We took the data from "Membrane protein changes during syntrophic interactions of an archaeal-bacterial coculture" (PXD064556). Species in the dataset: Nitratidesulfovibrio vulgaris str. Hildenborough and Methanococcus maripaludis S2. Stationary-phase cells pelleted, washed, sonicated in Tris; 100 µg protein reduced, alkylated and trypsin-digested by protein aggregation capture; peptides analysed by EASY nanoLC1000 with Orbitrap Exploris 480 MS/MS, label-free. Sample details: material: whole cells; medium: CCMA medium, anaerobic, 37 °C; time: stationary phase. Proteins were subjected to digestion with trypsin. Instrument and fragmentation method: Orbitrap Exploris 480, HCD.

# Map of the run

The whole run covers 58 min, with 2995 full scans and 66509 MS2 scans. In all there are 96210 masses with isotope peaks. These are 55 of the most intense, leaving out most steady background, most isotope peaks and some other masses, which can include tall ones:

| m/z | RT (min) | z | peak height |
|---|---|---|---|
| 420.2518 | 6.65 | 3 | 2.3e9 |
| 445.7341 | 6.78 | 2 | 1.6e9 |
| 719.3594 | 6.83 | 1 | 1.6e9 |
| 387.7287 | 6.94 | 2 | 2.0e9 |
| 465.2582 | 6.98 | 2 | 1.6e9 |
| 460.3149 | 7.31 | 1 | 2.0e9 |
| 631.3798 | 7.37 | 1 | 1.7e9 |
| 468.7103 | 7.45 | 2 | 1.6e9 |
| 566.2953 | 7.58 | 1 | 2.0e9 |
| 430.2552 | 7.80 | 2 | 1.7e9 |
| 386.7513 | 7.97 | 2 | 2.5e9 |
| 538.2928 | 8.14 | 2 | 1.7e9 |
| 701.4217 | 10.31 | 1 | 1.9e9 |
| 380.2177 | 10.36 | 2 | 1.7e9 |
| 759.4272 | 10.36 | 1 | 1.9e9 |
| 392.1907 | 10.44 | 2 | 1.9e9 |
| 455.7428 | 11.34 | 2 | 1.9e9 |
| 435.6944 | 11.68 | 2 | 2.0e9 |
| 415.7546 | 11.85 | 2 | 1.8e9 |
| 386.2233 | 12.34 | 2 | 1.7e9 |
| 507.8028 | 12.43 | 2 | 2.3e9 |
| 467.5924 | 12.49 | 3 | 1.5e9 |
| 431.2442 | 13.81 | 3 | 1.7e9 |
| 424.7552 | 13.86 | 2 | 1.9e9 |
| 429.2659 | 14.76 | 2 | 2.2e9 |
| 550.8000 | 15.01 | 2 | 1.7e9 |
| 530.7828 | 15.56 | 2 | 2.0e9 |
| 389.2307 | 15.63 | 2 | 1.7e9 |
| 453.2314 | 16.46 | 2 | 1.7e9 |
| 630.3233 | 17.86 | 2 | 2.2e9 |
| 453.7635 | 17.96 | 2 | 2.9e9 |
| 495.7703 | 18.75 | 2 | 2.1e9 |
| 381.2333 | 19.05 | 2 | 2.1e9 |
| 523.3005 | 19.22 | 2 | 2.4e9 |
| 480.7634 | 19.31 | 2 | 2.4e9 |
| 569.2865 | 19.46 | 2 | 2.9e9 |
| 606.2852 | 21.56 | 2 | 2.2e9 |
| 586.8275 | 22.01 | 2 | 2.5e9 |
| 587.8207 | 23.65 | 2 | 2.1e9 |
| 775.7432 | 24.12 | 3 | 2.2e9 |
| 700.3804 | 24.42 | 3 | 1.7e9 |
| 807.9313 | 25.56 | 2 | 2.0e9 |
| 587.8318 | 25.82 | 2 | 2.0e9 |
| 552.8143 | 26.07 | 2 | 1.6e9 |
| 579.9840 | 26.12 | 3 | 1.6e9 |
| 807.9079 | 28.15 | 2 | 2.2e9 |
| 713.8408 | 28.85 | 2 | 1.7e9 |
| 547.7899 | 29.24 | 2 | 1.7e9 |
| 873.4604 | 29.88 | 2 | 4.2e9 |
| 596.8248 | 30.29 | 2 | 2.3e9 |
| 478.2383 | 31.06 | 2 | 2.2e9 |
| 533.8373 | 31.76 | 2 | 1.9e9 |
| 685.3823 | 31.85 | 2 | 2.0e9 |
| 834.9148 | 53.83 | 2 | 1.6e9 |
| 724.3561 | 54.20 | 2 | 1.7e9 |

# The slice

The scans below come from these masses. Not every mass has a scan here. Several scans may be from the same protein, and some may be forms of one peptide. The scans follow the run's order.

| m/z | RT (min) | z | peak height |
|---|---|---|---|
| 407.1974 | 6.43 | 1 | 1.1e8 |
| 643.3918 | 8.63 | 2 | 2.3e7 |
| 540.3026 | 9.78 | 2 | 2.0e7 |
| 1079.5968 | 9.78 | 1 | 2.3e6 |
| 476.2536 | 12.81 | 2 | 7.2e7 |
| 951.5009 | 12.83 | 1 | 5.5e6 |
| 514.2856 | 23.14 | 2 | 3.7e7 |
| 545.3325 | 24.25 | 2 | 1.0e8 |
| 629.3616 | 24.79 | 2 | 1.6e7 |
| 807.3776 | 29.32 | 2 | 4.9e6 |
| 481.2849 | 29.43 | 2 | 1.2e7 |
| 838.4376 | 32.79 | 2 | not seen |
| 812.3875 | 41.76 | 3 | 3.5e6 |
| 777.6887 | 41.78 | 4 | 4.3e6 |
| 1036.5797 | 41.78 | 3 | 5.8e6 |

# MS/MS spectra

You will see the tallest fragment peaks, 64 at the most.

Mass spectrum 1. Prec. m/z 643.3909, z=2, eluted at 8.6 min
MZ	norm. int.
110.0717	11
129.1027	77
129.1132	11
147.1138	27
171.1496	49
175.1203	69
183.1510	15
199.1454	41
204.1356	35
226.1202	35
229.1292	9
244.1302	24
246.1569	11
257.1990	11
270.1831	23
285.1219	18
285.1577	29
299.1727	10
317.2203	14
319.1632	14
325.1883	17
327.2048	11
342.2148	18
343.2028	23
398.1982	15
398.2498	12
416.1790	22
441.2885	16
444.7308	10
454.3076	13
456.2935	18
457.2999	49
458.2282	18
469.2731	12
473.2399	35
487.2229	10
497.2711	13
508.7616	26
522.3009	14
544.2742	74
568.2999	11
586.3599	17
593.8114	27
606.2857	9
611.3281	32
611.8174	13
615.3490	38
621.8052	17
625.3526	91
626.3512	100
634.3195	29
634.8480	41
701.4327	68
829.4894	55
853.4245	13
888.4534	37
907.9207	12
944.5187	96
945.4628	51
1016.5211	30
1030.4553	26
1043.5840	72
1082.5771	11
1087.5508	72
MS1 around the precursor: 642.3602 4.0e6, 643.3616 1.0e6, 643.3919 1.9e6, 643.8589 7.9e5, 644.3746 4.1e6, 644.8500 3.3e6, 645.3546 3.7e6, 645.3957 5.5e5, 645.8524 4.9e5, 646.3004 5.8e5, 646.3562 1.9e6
Best match: no peptide assigned

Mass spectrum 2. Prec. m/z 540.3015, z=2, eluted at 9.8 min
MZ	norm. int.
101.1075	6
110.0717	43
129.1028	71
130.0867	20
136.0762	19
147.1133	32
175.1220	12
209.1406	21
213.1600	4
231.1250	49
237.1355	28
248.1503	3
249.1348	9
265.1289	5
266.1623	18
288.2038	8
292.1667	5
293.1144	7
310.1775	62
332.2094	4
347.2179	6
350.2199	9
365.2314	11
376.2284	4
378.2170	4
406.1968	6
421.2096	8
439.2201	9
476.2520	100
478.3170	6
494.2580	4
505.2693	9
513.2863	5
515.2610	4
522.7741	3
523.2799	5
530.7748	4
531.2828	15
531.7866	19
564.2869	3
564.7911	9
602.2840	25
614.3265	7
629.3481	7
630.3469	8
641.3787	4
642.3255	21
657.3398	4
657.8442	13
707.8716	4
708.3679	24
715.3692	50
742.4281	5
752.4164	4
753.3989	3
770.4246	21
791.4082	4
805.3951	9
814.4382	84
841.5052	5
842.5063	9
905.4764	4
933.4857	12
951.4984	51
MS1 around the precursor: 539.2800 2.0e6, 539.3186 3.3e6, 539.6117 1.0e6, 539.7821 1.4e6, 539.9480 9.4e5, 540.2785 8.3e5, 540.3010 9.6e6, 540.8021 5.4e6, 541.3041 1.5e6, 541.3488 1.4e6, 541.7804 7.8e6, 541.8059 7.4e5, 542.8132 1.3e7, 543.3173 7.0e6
Best match: KHVIYEYK (prob. 0.99)
Annotated peaks:
- 101.1075: a1
- 110.0717: Imm-H
- 129.1028: y1-H2O
- 130.0867: y1-NH3
- 136.0762: Imm-Y
- 147.1133: y1
- 209.1406: int. HV-CO
- 213.1600: int. VI
- 237.1355: int. HV
- 248.1503: b2-H2O
- 249.1348: b2-NH3
- 266.1623: b2
- 292.1667: y2-H2O
- 293.1144: int. YE
- 310.1775: y2
- 347.2179: b3-H2O
- 350.2199: int. HVI
- 365.2314: b3
- 406.1968: int. IYE
- 421.2096: y3-H2O
- 439.2201: y3
- 476.2520: y7++
- 478.3170: b4
- 505.2693: int. VIYE
- 513.2863: int. HVIY
- 531.7866: p-NH3++
- 602.2840: y4
- 641.3787: b5
- 715.3692: y5
- 742.4281: a6
- 752.4164: b6-H2O
- 753.3989: b6-NH3
- 770.4246: b6
- 814.4382: y6
- 933.4857: b7
- 951.4984: y7

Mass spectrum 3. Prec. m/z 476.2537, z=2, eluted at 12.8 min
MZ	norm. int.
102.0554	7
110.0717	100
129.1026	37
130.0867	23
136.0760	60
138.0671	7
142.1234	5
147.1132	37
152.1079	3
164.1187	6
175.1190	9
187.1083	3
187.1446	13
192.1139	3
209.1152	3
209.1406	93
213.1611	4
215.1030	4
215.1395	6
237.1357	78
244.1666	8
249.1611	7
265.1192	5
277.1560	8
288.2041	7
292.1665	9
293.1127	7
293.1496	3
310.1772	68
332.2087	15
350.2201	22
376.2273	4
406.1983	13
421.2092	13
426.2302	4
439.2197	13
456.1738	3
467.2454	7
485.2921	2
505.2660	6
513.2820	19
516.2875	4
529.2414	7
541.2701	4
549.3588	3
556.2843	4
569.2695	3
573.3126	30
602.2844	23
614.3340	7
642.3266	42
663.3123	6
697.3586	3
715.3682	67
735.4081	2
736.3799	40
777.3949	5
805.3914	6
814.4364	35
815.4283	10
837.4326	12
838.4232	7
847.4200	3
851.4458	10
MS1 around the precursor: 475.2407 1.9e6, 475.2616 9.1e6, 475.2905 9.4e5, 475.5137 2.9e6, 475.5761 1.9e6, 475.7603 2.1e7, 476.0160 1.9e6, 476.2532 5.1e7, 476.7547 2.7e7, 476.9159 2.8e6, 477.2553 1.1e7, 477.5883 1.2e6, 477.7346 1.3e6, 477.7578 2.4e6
Against scan 2, the neutral mass is about 128.10 Da lighter. Shared peaks include scan 2's y1, y2, y3, y4, y5 and y6. Moved by the same mass: scan 2's b3 to 237.1357 (b2 here), b4 to 350.2201 (b3 here), b5 to 513.2820 (b4 here), b6 to 642.3266 (b5 here), b7 to 805.3914 (b6 here).
Best match: HVIYEYK (prob. 0.99)
Annotated peaks:
- 102.0554: Imm-E
- 110.0717: Imm-H
- 129.1026: y1-H2O
- 130.0867: y1-NH3
- 136.0760: Imm-Y
- 147.1132: y1
- 209.1406: a2
- 213.1611: int. VI
- 237.1357: b2
- 249.1611: int. IY-CO
- 265.1192: int. YE-CO
- 277.1560: int. IY
- 292.1665: y2-H2O
- 293.1127: int. YE
- 293.1496: y2-NH3
- 310.1772: y2
- 332.2087: b3-H2O
- 350.2201: b3
- 376.2273: int. VIY
- 406.1983: int. IYE
- 421.2092: y3-H2O
- 439.2197: y3
- 467.2454: p-H2O++
- 485.2921: a4
- 505.2660: int. VIYE
- 513.2820: b4
- 602.2844: y4
- 614.3340: a5
- 642.3266: b5
- 697.3586: y5-H2O
- 715.3682: y5
- 777.3949: a6
- 805.3914: b6
- 814.4364: y6

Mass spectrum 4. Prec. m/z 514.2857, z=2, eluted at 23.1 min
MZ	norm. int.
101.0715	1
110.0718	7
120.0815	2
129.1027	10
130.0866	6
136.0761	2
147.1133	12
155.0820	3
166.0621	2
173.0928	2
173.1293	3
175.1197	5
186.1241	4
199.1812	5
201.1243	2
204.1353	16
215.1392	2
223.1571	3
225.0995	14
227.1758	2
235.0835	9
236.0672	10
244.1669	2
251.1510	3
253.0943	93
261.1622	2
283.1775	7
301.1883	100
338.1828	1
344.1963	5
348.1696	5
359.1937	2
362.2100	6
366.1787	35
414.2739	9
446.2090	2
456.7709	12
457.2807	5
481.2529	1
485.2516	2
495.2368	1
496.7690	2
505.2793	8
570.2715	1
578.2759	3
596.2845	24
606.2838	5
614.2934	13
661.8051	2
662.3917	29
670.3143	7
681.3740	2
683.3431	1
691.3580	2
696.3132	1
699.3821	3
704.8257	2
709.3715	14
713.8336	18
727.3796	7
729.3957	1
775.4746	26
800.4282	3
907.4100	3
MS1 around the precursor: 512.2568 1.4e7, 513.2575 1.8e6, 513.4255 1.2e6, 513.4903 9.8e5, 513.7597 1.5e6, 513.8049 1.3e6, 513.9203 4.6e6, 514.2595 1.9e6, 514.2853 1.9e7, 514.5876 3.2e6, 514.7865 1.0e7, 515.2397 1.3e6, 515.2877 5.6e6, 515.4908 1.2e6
Best match: DHIFTLPGK (prob. 0.99)
Annotated peaks:
- 110.0718: Imm-H
- 120.0815: Imm-F
- 129.1027: y1-H2O
- 130.0866: y1-NH3
- 147.1133: y1
- 155.0820: int. PG
- 186.1241: y2-H2O
- 204.1353: y2
- 215.1392: int. TL
- 223.1571: int. HI-CO
- 225.0995: a2
- 235.0835: b2-H2O
- 251.1510: int. HI
- 253.0943: b2
- 261.1622: int. IF
- 283.1775: y3-H2O
- 301.1883: y3
- 338.1828: a3
- 344.1963: int. IFT-H2O
- 348.1696: b3-H2O
- 362.2100: int. IFT
- 366.1787: b3
- 414.2739: y4
- 456.7709: y8++
- 495.2368: b4-H2O
- 505.2793: p-H2O++
- 596.2845: b5-H2O
- 614.2934: b5
- 662.3917: y6
- 699.3821: a6
- 709.3715: b6-H2O
- 727.3796: b6
- 775.4746: y7

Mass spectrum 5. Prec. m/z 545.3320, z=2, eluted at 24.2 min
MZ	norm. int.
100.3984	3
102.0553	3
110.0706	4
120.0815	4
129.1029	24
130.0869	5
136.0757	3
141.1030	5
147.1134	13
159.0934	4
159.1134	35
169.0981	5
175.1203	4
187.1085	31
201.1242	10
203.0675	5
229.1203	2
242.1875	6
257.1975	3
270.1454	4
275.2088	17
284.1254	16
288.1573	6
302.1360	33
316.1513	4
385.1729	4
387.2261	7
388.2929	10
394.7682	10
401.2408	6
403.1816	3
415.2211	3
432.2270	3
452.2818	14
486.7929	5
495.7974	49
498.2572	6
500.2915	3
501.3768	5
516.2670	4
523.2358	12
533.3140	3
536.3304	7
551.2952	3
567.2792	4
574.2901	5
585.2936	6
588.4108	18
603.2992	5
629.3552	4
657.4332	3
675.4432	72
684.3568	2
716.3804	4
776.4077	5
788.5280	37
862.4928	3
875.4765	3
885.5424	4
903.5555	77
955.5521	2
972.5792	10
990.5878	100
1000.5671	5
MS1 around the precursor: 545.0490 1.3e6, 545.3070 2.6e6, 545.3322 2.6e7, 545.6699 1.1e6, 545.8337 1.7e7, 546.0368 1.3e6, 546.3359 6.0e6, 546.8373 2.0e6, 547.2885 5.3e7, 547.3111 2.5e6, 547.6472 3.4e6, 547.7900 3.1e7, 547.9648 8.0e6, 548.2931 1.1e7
Best match: VSDLSSLLKK (prob. 0.99)
Annotated peaks:
- 129.1029: y1-H2O
- 130.0869: y1-NH3
- 147.1134: y1
- 159.1134: a2
- 169.0981: b2-H2O
- 187.1085: b2
- 201.1242: int. LS
- 203.0675: int. SD
- 229.1203: int. DL
- 242.1875: int. LK
- 257.1975: y2-H2O
- 270.1454: int. LSS-H2O
- 275.2088: y2
- 284.1254: b3-H2O
- 288.1573: int. LSS
- 302.1360: b3
- 316.1513: int. SDL
- 387.2261: a4
- 388.2929: y3
- 394.7682: y7++
- 401.2408: int. LSSL
- 403.1816: int. SDLS
- 415.2211: b4
- 452.2818: y8++
- 486.7929: y9-H2O++
- 495.7974: y9++
- 501.3768: y4
- 536.3304: p-H2O++
- 588.4108: y5
- 657.4332: y6-H2O
- 675.4432: y6
- 684.3568: b7-H2O
- 788.5280: y7
- 885.5424: y8-H2O
- 903.5555: y8
- 972.5792: y9-H2O
- 990.5878: y9

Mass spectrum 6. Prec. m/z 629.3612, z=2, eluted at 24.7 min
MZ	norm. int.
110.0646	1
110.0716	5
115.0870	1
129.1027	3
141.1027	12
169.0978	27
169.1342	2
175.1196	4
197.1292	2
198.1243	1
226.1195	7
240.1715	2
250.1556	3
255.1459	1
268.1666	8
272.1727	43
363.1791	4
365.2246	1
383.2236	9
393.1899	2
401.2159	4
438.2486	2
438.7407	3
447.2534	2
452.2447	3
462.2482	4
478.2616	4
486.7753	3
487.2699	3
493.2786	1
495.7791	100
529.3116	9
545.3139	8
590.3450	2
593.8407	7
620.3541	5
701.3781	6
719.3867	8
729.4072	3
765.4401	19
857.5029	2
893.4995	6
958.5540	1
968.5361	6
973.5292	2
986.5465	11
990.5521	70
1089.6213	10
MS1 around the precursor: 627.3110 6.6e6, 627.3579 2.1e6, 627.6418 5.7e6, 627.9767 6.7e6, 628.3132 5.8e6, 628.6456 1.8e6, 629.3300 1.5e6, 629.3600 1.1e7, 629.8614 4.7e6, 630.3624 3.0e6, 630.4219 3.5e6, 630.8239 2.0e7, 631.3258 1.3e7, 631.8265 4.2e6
Best match: no reliable match

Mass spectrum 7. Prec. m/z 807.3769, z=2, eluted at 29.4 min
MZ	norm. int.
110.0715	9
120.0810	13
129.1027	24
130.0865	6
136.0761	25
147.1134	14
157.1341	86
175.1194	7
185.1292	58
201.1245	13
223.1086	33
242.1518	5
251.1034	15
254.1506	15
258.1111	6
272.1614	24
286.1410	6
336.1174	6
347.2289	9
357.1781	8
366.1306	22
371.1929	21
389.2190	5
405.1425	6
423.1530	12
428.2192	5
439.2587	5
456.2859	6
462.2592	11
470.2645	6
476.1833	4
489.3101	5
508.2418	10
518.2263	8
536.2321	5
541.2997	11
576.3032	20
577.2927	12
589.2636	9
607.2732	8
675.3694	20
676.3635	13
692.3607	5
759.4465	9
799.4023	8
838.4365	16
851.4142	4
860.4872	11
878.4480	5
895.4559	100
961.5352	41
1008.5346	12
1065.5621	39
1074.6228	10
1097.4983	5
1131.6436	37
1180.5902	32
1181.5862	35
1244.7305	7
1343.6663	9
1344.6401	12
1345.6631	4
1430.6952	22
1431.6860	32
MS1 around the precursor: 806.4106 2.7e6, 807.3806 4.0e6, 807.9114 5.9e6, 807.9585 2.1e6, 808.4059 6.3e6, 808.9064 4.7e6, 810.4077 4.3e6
Best match: unidentified
Several fragments fit a peptide of similar m/z: AISYDGIGYVNDTVK, 2+, precursor 807.91. Ions: y1 147.1134, b2 185.1292, b3 272.1614, y3 347.2289, y4 462.2592, y5 576.3032, b6 607.2732, y6 675.3694, y7 838.4365, y8 895.4559, y9 1008.5346, y10 1065.5621, y11 1180.5902

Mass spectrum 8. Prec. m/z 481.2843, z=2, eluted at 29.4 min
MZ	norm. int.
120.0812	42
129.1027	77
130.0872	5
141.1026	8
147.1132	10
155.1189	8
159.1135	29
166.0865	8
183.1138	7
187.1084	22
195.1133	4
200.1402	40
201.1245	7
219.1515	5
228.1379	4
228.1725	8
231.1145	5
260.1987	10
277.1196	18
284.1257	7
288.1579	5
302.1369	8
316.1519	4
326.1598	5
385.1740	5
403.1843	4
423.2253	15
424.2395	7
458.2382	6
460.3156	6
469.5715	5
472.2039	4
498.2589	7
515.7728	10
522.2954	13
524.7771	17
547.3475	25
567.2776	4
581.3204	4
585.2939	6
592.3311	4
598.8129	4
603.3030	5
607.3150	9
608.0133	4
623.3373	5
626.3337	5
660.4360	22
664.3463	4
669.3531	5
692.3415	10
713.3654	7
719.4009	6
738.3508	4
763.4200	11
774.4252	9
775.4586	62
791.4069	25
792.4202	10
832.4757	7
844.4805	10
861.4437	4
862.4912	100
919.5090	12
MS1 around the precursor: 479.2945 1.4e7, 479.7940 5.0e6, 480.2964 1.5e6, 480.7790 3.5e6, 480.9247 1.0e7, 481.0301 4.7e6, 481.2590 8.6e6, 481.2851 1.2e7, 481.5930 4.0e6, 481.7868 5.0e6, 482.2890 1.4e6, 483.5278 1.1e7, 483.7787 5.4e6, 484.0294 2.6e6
Compared with scan 5, this peptide measures about 128.10 Da lighter. Recurring here: scan 5's b2, b3 and y1. Moved by the same mass: scan 5's y3 to 260.1987 (y2 here), y5 to 460.3156 (y4 here), y6 to 547.3475 (y5 here), y7 to 660.4360 (y6 here), y8 to 775.4586 (y7 here).
Best match: VSDLSSLLK (prob. 0.99)
Annotated peaks:
- 129.1027: y1-H2O
- 130.0872: y1-NH3
- 147.1132: y1
- 159.1135: a2
- 187.1084: b2
- 260.1987: y2
- 284.1257: b3-H2O
- 288.1579: int. LSS
- 302.1369: b3
- 316.1519: int. SDL
- 403.1843: int. SDLS
- 460.3156: y4
- 547.3475: y5
- 660.4360: y6
- 775.4586: y7
- 844.4805: y8-H2O
- 862.4912: y8

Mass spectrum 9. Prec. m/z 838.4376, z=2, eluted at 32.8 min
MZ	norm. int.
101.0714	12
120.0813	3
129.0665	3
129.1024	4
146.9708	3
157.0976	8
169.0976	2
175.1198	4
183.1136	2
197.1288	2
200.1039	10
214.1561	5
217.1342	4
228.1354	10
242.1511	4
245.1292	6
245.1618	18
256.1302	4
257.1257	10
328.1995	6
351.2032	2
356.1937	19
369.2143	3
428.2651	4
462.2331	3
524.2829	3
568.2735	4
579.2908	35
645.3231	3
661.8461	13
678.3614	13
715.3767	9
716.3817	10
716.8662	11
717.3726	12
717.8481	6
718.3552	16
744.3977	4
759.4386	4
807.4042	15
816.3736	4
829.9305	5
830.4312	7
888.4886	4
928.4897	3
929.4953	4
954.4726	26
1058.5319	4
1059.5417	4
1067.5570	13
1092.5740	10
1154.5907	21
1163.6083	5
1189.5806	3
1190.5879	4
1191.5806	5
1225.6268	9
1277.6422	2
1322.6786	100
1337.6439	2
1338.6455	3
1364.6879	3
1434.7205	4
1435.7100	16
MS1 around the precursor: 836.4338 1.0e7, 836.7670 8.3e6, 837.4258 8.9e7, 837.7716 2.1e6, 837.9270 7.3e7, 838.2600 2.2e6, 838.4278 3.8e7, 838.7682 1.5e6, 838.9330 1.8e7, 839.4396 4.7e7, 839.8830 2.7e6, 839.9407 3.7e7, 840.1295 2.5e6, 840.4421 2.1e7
Best match: no reliable match
Several fragments fit a peptide of similar m/z: QIASNAGFEGSIVVER, 2+, precursor 838.94. Ions: y1 175.1198, b2 242.1511, y7 759.4386, y10 1092.5740, y11 1163.6083, y12 1277.6422, y13 1364.6879, y14 1435.7100

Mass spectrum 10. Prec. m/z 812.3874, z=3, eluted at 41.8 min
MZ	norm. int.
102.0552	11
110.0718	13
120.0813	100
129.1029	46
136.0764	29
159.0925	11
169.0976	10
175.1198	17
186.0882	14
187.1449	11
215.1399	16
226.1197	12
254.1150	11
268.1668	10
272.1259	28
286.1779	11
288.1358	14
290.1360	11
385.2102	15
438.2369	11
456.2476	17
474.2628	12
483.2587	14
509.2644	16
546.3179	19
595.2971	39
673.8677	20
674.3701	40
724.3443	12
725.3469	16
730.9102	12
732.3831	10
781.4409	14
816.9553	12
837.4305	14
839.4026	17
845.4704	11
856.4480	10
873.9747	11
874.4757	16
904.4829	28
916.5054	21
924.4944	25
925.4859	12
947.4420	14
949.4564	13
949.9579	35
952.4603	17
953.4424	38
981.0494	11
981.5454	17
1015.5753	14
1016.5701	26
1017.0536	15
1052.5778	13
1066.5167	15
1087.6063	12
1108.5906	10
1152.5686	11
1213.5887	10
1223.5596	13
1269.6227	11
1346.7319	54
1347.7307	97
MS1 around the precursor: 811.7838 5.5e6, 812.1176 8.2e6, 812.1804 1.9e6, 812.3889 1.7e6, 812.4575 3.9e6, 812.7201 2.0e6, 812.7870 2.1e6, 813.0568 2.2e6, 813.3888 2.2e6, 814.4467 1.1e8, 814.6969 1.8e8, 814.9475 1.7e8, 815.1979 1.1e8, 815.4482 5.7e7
Best match: GGAFGFPAVDDFTSIDLEPGEHR at M+1 (prob. 0.90)
Annotated peaks:
- 102.0552: Imm-E
- 110.0718: Imm-H
- 120.0813: Imm-F
- 175.1198: y1
- 186.0882: b3
- 595.2971: y5
- 724.3443: y6
- 725.3469: y6 isotope
- 837.4305: y7
- 949.4564: y17++
- 949.9579: y17++ isotope
- 952.4603: y8
- 1152.5686: y10

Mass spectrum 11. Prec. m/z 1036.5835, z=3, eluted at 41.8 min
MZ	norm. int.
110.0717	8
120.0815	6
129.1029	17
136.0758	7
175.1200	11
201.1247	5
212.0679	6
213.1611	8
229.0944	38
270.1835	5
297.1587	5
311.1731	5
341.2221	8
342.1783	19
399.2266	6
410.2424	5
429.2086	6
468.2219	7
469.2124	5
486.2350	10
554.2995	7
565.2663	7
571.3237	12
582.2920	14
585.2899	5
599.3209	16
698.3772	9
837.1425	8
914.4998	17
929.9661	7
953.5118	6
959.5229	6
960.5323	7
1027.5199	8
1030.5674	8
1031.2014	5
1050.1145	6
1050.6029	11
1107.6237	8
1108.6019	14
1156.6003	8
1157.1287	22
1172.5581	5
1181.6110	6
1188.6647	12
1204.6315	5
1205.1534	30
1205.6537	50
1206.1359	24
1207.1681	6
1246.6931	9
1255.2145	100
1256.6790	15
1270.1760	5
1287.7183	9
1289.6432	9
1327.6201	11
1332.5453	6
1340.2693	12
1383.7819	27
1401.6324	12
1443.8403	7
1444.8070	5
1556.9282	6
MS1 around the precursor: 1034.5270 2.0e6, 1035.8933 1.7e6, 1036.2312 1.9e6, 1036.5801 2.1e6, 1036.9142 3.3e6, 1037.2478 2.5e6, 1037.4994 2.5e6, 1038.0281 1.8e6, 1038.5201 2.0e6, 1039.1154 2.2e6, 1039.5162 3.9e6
Best match: NNISGLPVVDSNNKVLGVVSAEDISKLIGR (prob. 0.90)
Annotated peaks:
- 175.1200: y1
- 201.1247: int. IS
- 212.0679: b2-NH3
- 213.1611: int. VL
- 229.0944: b2
- 270.1835: int. VLG
- 342.1783: b3
- 429.2086: b4
- 468.2219: b5-H2O
- 469.2124: b5-NH3
- 486.2350: b5
- 571.3237: a6
- 582.2920: b6-NH3
- 599.3209: b6
- 960.5323: b19++
- 1030.5674: p-H2O+++
- 1050.1145: y20++
- 1107.6237: y21++
- 1157.1287: y22++
- 1188.6647: y11
- 1246.6931: y24-NH3++
- 1255.2145: y24++
- 1287.7183: y12
- 1340.2693: y26++
- 1383.7819: y27++
- 1443.8403: y14
- 1556.9282: y15

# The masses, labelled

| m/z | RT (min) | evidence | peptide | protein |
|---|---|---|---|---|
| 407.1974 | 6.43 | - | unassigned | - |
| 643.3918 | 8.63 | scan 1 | unassigned | - |
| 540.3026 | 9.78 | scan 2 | KHVIYEYK | Uncharacterized protein (Q72C50) |
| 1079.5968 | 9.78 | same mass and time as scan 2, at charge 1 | KHVIYEYK | Uncharacterized protein (Q72C50) |
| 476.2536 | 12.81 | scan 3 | HVIYEYK | Uncharacterized protein (Q72C50) |
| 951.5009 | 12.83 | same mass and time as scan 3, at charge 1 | HVIYEYK | Uncharacterized protein (Q72C50) |
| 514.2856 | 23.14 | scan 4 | DHIFTLPGK | Metallo-beta-lactamase family protein (Q727T9) |
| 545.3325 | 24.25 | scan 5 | VSDLSSLLKK | Uncharacterized protein (Q72C50) |
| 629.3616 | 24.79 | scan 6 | unassigned | - |
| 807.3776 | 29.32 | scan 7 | unassigned | - |
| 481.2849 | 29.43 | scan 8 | VSDLSSLLK | Uncharacterized protein (Q72C50) |
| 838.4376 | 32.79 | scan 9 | unassigned | - |
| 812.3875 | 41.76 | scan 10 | GGAFGFPAVDDFTSIDLEPGEHR at M+1 | Metallo-beta-lactamase family protein (Q727T9) |
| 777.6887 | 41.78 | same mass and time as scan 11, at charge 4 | NNISGLPVVDSNNKVLGVVSAEDISKLIGR | CBS domain-containing protein (Q6LXJ1) |
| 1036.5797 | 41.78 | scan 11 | NNISGLPVVDSNNKVLGVVSAEDISKLIGR | CBS domain-containing protein (Q6LXJ1) |

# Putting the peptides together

- Scans 2, 3, 5 and 8: 4 peptides of Uncharacterized protein (DVU_1434, Q72C50, Nitratidesulfovibrio vulgaris). These scans cover residues 64-71 and 112-121 of its 121 residues.
- Scans 4 and 10: 2 peptides of Metallo-beta-lactamase family protein (DVU_2765, Q727T9, Nitratidesulfovibrio vulgaris). These scans cover residues 91-113 and 172-180 of its 208 residues.